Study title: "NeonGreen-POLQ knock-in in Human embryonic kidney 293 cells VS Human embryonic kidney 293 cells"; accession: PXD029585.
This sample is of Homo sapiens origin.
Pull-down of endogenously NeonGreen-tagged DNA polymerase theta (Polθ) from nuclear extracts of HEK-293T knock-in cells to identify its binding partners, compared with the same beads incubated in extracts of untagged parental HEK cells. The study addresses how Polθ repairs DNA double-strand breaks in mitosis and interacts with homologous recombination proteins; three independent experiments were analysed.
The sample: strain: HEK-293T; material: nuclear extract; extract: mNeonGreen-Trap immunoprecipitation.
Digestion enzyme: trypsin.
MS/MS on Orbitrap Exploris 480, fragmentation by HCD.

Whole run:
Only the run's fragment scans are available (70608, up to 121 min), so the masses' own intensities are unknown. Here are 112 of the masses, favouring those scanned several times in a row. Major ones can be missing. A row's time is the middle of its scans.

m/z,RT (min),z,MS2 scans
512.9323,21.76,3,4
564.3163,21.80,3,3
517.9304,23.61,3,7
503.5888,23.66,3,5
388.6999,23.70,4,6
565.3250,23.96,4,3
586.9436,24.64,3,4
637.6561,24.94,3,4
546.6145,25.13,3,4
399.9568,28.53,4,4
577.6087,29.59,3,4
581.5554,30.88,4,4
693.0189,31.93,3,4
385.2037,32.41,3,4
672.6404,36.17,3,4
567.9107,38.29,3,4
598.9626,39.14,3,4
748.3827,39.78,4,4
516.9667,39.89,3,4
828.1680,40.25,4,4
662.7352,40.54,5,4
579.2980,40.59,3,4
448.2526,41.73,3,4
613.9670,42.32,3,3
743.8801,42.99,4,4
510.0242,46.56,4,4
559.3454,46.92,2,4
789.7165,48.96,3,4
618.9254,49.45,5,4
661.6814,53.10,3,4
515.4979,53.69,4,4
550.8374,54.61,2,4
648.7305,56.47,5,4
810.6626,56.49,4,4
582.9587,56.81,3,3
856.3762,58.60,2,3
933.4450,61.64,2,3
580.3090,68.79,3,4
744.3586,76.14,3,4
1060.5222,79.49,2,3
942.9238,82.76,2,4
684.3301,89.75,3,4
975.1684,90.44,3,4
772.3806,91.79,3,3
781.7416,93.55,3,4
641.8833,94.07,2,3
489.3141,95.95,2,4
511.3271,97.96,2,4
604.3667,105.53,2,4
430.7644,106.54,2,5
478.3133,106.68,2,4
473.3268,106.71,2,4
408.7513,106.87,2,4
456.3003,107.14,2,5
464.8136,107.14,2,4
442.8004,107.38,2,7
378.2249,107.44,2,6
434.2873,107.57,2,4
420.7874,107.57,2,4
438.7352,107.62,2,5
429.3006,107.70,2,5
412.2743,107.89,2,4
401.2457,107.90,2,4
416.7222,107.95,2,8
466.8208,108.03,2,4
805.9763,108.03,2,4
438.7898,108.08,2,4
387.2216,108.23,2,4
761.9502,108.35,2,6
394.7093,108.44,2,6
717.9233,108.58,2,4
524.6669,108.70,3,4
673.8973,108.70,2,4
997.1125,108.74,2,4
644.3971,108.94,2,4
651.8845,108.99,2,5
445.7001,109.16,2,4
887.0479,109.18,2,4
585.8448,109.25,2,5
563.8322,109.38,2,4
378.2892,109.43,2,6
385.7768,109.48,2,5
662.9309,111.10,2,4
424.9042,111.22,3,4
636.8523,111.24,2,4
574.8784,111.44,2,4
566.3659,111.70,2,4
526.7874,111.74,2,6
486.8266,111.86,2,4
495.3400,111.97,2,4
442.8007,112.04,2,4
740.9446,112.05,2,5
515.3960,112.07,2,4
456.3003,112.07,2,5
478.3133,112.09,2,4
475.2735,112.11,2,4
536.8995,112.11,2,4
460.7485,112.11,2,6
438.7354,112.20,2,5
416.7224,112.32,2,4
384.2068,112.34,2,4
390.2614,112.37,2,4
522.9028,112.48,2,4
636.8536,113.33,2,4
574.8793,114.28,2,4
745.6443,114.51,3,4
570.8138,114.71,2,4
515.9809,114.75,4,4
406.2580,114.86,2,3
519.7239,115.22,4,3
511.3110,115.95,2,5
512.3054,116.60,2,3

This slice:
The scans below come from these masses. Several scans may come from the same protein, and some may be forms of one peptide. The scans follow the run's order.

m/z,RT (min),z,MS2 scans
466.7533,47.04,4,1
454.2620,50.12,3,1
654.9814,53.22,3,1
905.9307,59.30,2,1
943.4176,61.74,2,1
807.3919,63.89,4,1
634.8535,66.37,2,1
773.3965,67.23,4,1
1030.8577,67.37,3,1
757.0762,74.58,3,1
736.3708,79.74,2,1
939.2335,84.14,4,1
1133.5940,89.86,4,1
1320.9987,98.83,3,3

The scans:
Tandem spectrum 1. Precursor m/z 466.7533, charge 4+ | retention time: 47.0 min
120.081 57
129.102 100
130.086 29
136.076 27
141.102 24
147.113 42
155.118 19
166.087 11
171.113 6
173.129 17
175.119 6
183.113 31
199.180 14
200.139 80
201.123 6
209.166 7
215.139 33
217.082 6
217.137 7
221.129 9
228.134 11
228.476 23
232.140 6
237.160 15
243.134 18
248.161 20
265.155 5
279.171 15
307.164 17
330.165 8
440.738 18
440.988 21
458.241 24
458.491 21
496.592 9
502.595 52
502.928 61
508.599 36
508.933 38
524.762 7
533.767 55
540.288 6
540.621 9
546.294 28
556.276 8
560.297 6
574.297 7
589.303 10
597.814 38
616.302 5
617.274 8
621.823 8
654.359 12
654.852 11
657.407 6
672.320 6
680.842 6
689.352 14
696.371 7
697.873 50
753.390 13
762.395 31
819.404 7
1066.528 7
Matches: {"NLLESLKGNRTENFTK": "99%"}
Protein: Poly(A) RNA polymerase, mitochondrial (MTPAP, Q9NVV4)
Assignments:
imm F: 120.081
y1-H2O: 129.102
y1-NH3: 130.086
y1: 147.113
internal-SL-CO: 173.129
internal-SL-H2O: 183.113
a2: 200.139
internal-SL: 201.123
internal-LE-CO: 215.139
internal-ES: 217.082
b2: 228.134
internal-LE: 243.134
y2: 248.161
internal-LES: 330.165
y13+++: 508.599
y13+++ M+1: 508.933
y9-H2O++: 524.762
y9++: 533.767
y14+++: 546.294
y10-NH3++: 589.303
y10++: 597.814
y11++: 654.359
y12++: 697.873
y13-H2O++: 753.390
y13++: 762.395
y9: 1066.528

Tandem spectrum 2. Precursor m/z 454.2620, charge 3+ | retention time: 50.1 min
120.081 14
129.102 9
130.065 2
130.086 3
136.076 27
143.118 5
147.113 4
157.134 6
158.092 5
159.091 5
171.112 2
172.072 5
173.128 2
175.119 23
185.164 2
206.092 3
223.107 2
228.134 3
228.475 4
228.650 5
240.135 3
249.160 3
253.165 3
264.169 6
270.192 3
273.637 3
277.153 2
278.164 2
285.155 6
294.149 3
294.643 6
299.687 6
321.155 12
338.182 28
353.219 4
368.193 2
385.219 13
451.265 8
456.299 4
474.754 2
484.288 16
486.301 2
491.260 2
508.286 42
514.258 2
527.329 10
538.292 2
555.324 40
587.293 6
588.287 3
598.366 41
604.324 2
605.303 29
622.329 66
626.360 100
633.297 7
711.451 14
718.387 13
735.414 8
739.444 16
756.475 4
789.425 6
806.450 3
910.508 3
Matches: {"LRDVAALNGLYR": "99%"}
Protein: ER membrane protein complex subunit 10 (EMC10, Q5UCC4)
Assignments:
imm Y: 136.076
internal-VA-CO: 143.118
y1-NH3: 158.092
internal-VA: 171.112
internal-NG: 172.072
y1: 175.119
internal-LN: 228.134
internal-LY-CO: 249.160
b2-NH3: 253.165
b2: 270.192
internal-LY: 277.153
b5++: 278.164
internal-LNG: 285.155
y2-NH3: 321.155
y2: 338.182
b3-NH3: 368.193
b3: 385.219
y3: 451.265
b4: 484.288
y4-NH3: 491.260
y4: 508.286
a5: 527.329
b5-NH3: 538.292
b5: 555.324
a6: 598.366
y5-NH3: 605.303
y5: 622.329
b6: 626.360
a7: 711.451
y6-NH3: 718.387
y6: 735.414
b7: 739.444
y7-NH3: 789.425
y7: 806.450
b9: 910.508

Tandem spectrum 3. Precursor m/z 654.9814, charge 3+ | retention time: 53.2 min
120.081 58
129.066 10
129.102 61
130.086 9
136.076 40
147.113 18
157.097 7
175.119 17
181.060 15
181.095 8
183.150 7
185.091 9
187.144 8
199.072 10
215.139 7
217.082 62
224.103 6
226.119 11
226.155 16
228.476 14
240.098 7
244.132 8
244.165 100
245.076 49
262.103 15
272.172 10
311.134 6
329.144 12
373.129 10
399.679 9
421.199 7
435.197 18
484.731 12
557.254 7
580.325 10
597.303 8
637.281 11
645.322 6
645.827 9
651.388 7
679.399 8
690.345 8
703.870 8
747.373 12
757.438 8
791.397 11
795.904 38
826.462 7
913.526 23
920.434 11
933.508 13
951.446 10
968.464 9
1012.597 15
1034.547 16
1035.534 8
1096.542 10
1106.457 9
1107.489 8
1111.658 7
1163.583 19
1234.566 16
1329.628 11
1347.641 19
Matches: {"DEQPSGSVETGFEDKIPK": "99%"}
Protein: Poly(A) RNA polymerase, mitochondrial (MTPAP, Q9NVV4)
Assignments:
imm F: 120.081
y1-H2O: 129.102
y1-NH3: 130.086
y1: 147.113
internal-PS-CO: 157.097
internal-PS: 185.091
a2: 217.082
internal-QP: 226.119
y2-H2O: 226.155
y2: 244.165
b2: 245.076
internal-PSGS: 329.144
b3: 373.129
internal-PSGSVE: 557.254
y13++: 703.870
y14++: 747.373
y15++: 795.904
y8: 933.508
y9: 1034.547
y10: 1163.583

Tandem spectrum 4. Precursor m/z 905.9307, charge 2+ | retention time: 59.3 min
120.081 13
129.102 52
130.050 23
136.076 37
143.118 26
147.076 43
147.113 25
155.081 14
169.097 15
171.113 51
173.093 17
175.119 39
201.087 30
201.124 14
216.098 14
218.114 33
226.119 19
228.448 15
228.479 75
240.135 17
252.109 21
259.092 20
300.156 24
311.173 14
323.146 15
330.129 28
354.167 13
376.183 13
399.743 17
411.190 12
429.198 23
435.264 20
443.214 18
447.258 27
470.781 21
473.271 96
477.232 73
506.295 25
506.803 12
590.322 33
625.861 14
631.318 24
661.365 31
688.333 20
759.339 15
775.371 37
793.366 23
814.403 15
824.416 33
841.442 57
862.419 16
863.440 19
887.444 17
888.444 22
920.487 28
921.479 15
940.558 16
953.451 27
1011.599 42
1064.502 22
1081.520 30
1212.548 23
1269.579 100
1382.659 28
Matches: {"VAEELGMQEYAITNDK": "99%"}
Protein: Ribonuclease 3 (DROSHA, Q9NRR4)
Assignments:
y1-H2O: 129.102
imm Y: 136.076
a2: 143.118
y1: 147.113
b2: 171.113
b3: 300.156
internal-AEE: 330.129
y3: 376.183
b4-H2O: 411.190
b4: 429.198
internal-AEEL: 443.214
y4: 477.232
y7: 824.416
y8: 953.451
y9: 1081.520
y10: 1212.548
y11: 1269.579
y12: 1382.659

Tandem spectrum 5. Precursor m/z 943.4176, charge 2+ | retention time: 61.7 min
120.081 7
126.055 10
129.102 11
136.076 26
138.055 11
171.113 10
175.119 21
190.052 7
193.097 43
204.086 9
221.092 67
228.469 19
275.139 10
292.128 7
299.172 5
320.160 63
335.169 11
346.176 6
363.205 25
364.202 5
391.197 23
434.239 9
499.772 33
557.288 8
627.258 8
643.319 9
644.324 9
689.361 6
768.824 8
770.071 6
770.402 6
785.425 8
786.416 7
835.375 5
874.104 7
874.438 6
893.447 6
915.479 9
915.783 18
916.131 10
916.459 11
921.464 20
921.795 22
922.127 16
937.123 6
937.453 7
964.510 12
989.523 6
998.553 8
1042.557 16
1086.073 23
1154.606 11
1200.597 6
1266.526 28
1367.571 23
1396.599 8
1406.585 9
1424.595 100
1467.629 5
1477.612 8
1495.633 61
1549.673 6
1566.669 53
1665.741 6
Matches: {"GYVAAGTCLM[Oxidation]QGEEVT[Dehydrated]CR": "15%", "GYVAAGTCLM[Oxidation]QGE[Dehydrated]EVTCR": "10%", "GYVAAGTCLM[Oxidation]QGEE[Dehydrated]VTCR": "10%"}
Same sequence; the site is what is uncertain.
Protein: Cleavage and polyadenylation specificity factor subunit 1 (CPSF1, Q10570), if the peptide is right
Assignments (first sequence):
imm Y: 136.076
internal-VA: 171.113
y1: 175.119
a2: 193.097
b2: 221.092
internal-VAAG: 299.172
b3: 320.160
a4: 363.205
b4: 391.197
y11: 1266.526
y12: 1367.571
y13-H2O: 1406.585
y13: 1424.595
y14-H2O: 1477.612
y14: 1495.633
y15: 1566.669
y16: 1665.741

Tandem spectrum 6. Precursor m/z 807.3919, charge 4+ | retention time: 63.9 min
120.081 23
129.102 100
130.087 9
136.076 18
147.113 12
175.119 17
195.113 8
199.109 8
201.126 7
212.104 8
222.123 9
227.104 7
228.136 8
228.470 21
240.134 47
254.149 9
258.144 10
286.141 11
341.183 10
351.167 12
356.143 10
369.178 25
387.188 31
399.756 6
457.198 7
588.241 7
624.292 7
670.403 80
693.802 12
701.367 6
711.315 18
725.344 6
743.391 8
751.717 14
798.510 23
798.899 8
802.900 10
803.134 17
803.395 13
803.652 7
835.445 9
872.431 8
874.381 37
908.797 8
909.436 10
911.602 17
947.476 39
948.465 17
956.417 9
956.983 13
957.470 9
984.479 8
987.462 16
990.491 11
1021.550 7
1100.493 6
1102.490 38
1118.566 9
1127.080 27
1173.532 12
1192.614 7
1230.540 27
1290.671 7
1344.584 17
Matches: {"EKEPEETMPDKNEEEEEELLKPVWIR": "90%"}
Protein: Ribonuclease 3 (DROSHA, Q9NRR4)
Assignments:
y1: 175.119
internal-EP-CO: 199.109
internal-EP: 227.104
b2-H2O: 240.134
b2: 258.144
internal-PDK: 341.183
b3-H2O: 369.178
b3: 387.188
y6++: 399.756
y5: 670.403
y18+++: 751.717
y6: 798.510
precursor-H2O++++: 802.900
precursor-NH3++++: 803.134
y13++: 835.445
y23+++: 947.476
y15-NH3++: 948.465
b8-H2O: 956.417
y15++: 956.983
y24+++: 990.491
y18-NH3++: 1118.566
y18++: 1127.080
y19++: 1192.614
Probably mixed in: ASLNGADIYSGCCTLK, charge 2, m/z 808.38; its peaks: y1 147.113, y7 711.315, y8 874.381, y9 987.462, y10 1102.490, y11 1173.532

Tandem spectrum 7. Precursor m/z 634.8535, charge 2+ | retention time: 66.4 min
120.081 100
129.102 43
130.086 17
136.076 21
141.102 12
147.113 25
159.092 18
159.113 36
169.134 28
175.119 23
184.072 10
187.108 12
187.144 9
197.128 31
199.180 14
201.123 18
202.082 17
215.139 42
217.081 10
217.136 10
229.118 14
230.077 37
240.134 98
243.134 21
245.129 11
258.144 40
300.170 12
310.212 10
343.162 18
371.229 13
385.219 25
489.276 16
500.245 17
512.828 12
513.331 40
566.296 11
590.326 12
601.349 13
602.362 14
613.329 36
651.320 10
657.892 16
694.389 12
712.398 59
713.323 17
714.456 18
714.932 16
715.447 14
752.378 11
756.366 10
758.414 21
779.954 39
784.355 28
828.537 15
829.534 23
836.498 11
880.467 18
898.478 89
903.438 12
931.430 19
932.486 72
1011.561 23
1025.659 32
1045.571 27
Matches: {"GSLLWVLDHTK": "99%"}
Protein: DNA mismatch repair protein Msh3 (MSH3, P20585)
Assignments:
y1-H2O: 129.102
y1-NH3: 130.086
y1: 147.113
imm W: 159.092
b3-H2O: 240.134
b3: 258.144
b4: 371.229
y3: 385.219
y4: 500.245
y5: 613.329
y6-H2O: 694.389
y6: 712.398
y7-H2O: 880.467
y7: 898.478
y8: 1011.561

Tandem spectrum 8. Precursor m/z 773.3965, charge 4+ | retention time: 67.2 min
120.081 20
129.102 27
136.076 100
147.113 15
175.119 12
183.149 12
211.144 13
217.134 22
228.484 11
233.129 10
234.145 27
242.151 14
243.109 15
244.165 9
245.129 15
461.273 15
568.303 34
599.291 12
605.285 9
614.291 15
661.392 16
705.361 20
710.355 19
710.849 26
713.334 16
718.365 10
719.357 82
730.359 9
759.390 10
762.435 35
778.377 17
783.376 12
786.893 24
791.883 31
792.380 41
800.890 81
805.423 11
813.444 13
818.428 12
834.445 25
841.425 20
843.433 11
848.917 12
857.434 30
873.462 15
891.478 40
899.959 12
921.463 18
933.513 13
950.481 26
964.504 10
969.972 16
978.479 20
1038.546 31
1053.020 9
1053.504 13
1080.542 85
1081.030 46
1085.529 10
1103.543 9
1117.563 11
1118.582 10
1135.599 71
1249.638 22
Matches: {"QGREQNKPDSSPLYIQNPFETSLNISK": "99%"}
Protein: Poly(A) RNA polymerase, mitochondrial (MTPAP, Q9NVV4)
Assignments:
imm F: 120.081
y1-H2O: 129.102
imm Y: 136.076
y1: 147.113
internal-PL-CO: 183.149
internal-PL: 211.144
internal-PF-CO: 217.134
y2: 234.145
internal-IQ: 242.151
internal-QN: 243.109
internal-PF: 245.129
y4: 461.273
y10++: 568.303
b5: 599.291
b11-H2O++: 605.285
b11++: 614.291
y6: 661.392
b13-H2O++: 710.355
b13-NH3++: 710.849
b6: 713.334
b13++: 719.357
y7: 762.435
b14-H2O++: 791.883
b14-NH3++: 792.380
b14++: 800.890
y14-H2O++: 818.428
b7: 841.425
b15-NH3++: 848.917
b15++: 857.434
y8-H2O: 873.462
y8: 891.478
b16++: 921.463
b17-NH3++: 969.972
b17++: 978.479
y9: 1038.546
b9: 1053.504
y10-NH3: 1118.582
y10: 1135.599
y11: 1249.638

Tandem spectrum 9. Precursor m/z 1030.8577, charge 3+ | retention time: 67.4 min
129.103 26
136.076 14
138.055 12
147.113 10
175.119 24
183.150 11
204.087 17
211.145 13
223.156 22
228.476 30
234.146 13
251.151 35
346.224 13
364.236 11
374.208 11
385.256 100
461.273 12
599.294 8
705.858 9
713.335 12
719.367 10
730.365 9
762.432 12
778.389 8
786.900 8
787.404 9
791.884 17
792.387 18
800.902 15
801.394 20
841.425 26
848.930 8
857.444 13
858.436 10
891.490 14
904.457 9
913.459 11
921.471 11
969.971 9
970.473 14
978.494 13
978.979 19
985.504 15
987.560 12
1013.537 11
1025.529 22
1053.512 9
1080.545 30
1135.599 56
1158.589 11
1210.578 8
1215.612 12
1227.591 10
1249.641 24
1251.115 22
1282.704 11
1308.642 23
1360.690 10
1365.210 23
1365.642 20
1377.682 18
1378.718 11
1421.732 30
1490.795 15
The same neutral mass as scan 8, in a different charge state and at about the same time. Shared peaks include that scan's b17++, y1, y2, y4, y7, y8, y10 and y11.
Matches: {"QGREQNKPDSSPLYIQNPFETSLNISK": "99%"}
Protein: Poly(A) RNA polymerase, mitochondrial (MTPAP, Q9NVV4)
Assignments:
y1-H2O: 129.103
imm Y: 136.076
y1: 147.113
y2: 234.146
internal-PLY: 374.208
y4: 461.273
b5: 599.294
b6: 713.335
b13++: 719.367
y7: 762.432
b14-H2O++: 791.884
b14-NH3++: 792.387
b14++: 800.902
b7: 841.425
b15-NH3++: 848.930
b15++: 857.444
y8: 891.490
b16++: 921.471
b17-NH3++: 969.971
b17-NH3++ M+1: 970.473
b17++: 978.494
b9: 1053.512
y10: 1135.599
b21++: 1215.612
b11: 1227.591
y11: 1249.641
y12-NH3: 1360.690
y12: 1377.682
y13: 1490.795

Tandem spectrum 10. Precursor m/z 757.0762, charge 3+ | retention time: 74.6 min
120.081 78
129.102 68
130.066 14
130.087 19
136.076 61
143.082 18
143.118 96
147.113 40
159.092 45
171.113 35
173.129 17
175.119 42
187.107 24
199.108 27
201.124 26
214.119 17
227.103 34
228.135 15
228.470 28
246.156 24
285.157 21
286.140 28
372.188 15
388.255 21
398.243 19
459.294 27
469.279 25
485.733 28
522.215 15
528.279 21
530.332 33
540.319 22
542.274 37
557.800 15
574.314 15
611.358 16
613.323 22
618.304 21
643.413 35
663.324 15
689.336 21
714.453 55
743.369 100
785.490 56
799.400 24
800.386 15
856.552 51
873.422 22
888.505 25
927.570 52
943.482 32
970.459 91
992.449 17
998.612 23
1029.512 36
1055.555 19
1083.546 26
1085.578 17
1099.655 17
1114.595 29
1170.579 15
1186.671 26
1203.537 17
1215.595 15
Matches: {"VERDIGEGNLSTAAAAALAAAAVK": "99%"}
Protein: SWI/SNF complex subunit SMARCC2 (SMARCC2, Q8TAQ2)
Assignments:
y1-H2O: 129.102
y1-NH3: 130.087
y1: 147.113
a2: 201.124
internal-AAA: 214.119
internal-GNL: 285.157
internal-DIG: 286.140
internal-GNLS: 372.188
y4: 388.255
y5: 459.294
b9++: 485.733
y6: 530.332
b10++: 542.274
b5: 613.323
y7: 643.413
b13-NH3++: 663.324
y8: 714.453
y9: 785.490
b7: 799.400
y11: 927.570
b9: 970.459
y12: 998.612
a10: 1055.555
b10: 1083.546
y23++: 1085.578
y13: 1099.655
b11: 1170.579
y14: 1186.671
Probably mixed in: KLAEVTEEEWLSIPEVGDAR, charge 3, m/z 757.72; its peaks: y1 175.119, y2 246.156, y7 743.369, y9 943.482, b9 1029.512, b10 1215.595

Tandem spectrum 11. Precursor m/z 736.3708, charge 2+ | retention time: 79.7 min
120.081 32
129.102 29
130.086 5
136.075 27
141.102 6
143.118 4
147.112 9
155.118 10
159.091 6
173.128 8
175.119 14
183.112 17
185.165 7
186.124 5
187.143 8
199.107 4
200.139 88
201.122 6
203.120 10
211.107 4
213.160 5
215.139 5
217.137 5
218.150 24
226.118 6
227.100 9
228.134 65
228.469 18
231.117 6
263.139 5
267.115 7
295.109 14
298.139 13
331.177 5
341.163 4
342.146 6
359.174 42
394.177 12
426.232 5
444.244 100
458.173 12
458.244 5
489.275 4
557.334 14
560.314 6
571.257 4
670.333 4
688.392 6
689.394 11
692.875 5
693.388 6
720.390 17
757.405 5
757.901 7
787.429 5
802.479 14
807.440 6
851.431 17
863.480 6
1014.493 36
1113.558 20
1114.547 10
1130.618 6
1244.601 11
Matches: {"NLMVYMYLPEAK": "99%"}
Protein: Cleavage and polyadenylation specificity factor subunit 1 (CPSF1, Q10570)
Assignments:
y1-H2O: 129.102
y1-NH3: 130.086
imm Y: 136.075
y1: 147.112
internal-PE-CO: 199.107
a2: 200.139
y2-NH3: 201.122
internal-MV-CO: 203.120
b2-NH3: 211.107
y2: 218.150
internal-PE: 227.100
b2: 228.134
internal-MV: 231.117
internal-VY: 263.139
internal-YM-CO: 267.115
internal-YM: 295.109
internal-PEA: 298.139
a3: 331.177
b3-H2O: 341.163
b3-NH3: 342.146
b3: 359.174
internal-MVY: 394.177
y4-H2O: 426.232
y4: 444.244
internal-YMY: 458.173
b4: 458.244
y5: 557.334
internal-YMYL: 571.257
y6: 720.390
y7: 851.431
y8: 1014.493
y9: 1113.558
y10: 1244.601

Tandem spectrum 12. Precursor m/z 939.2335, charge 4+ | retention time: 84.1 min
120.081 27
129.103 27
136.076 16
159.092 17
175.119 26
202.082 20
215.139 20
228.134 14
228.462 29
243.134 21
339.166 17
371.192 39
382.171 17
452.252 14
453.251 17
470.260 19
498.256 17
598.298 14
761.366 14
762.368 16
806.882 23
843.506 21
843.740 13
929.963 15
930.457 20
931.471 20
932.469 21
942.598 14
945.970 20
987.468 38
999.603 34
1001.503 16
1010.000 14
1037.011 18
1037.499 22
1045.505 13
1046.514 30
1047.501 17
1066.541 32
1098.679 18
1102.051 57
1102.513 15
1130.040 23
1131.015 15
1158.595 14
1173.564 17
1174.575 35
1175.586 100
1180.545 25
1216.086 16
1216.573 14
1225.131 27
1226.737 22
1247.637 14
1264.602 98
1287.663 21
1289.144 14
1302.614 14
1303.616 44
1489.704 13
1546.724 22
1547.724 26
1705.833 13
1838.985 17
Matches: {"KGNIFIGIVGVQPATGEVVFDSFQDSASRSELETR": "90%"}
Protein: DNA mismatch repair protein Msh3 (MSH3, P20585)
Assignments:
imm F: 120.081
y1: 175.119
y14++: 806.882
b8: 843.506
y17++: 987.468
b10: 999.603
y18++: 1037.011
b11: 1098.679
y20++: 1130.040
y21++: 1180.545
y22++: 1216.086
b12: 1226.737
y23++: 1264.602
Probably mixed in: NSEGWEQNGLYEFFR, charge 2, m/z 938.42; its peaks: b2 202.082, y4 598.298, y5 761.366, y7 931.471, y10 1302.614

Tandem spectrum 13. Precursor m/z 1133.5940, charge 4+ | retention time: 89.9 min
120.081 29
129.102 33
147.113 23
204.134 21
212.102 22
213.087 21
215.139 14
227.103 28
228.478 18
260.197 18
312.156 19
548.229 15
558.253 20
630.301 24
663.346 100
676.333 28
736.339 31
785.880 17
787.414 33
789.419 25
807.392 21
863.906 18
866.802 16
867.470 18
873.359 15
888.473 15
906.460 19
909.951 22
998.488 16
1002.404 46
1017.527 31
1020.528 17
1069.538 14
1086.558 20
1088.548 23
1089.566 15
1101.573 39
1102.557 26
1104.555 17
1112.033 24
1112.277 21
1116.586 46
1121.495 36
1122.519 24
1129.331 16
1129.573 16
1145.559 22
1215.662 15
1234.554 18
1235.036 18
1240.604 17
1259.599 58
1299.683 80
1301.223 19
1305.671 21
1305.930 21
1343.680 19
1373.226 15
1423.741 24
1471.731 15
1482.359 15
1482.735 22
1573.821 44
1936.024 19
Matches: {"IDQLDREQFNPDVITFPIIVHFGIRPAQLSYAGDPQYQK with an M+2 precursor": "90%"}
Protein: Ribonuclease 3 (DROSHA, Q9NRR4)
Assignments:
imm F: 120.081
y1-H2O: 129.102
y1: 147.113
internal-PDV: 312.156
b10++: 630.301
y5: 663.346
b12++: 736.339
b13++: 785.880
y23+++: 866.802
b8: 998.488
y19++: 1088.548
y20-NH3++: 1129.573
b9: 1145.559
b10: 1259.599
y23++: 1299.683
y24++: 1373.226
y25++: 1423.741

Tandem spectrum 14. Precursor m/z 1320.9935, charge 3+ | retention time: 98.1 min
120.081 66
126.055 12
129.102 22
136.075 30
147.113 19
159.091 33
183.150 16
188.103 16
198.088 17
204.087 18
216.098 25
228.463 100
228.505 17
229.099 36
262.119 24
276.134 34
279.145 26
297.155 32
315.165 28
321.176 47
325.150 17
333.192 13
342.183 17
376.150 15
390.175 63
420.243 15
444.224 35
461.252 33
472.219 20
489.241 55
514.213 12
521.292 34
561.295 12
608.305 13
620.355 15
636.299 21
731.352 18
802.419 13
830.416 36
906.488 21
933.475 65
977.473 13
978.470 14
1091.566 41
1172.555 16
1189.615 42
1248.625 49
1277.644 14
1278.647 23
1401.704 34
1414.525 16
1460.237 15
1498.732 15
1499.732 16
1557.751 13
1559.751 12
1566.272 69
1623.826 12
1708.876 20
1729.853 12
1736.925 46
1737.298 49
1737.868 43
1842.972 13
Matches: {"GGFQVPMIPDYLFPQQQGDLGLGTPDQKPFQGLESR": "90%"}
Protein: Early growth response protein 1 (EGR1, P18146)
Assignments:
imm F: 120.081
imm Y: 136.075
b3: 262.119
internal-PMI: 342.183
internal-PDY: 376.150
b4: 390.175
a5: 461.252
b5-NH3: 472.219
b5: 489.241
y5: 561.295
internal-PDYLF: 636.299
a8: 802.419
b8: 830.416
y8: 933.475
y10: 1189.615
y23++: 1248.625
y12: 1401.704
y26++: 1460.237
y28-NH3++: 1557.751
y14: 1559.751
y28++: 1566.272
y16: 1729.853
y17: 1842.972

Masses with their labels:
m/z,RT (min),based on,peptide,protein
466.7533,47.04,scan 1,NLLESLKGNRTENFTK,MTPAP
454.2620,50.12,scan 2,LRDVAALNGLYR,EMC10
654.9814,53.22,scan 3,DEQPSGSVETGFEDKIPK,MTPAP
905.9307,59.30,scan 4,VAEELGMQEYAITNDK,DROSHA
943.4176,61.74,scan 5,GYVAAGTCLM[Oxidation]QGEEVT[Dehydrated]CR (only a guess),"CPSF1, if the peptide is right"
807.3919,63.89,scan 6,EKEPEETMPDKNEEEEEELLKPVWIR,DROSHA
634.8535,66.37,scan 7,GSLLWVLDHTK,MSH3
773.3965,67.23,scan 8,QGREQNKPDSSPLYIQNPFETSLNISK,MTPAP
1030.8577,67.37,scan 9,QGREQNKPDSSPLYIQNPFETSLNISK,MTPAP
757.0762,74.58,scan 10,VERDIGEGNLSTAAAAALAAAAVK,SMARCC2
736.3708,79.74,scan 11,NLMVYMYLPEAK,CPSF1
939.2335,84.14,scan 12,KGNIFIGIVGVQPATGEVVFDSFQDSASRSELETR,MSH3
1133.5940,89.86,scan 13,IDQLDREQFNPDVITFPIIVHFGIRPAQLSYAGDPQYQK with an M+2 precursor,DROSHA
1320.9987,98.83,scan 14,GGFQVPMIPDYLFPQQQGDLGLGTPDQKPFQGLESR,EGR1

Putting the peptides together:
- Scans 1, 3, 8 and 9: 3 peptides of Poly(A) RNA polymerase, mitochondrial (MTPAP, Q9NVV4). These scans cover residues 43-60, 462-488 and 556-571 of its 582 residues.
- Scans 4, 6 and 13: 3 peptides of Ribonuclease 3 (DROSHA, Q9NRR4). These scans cover residues 389-414, 754-792 and 1190-1205 of its 1374 residues.
- Scans 7 and 12: 2 peptides of DNA mismatch repair protein Msh3 (MSH3, P20585). These scans cover residues 383-417 and 558-568 of its 1137 residues.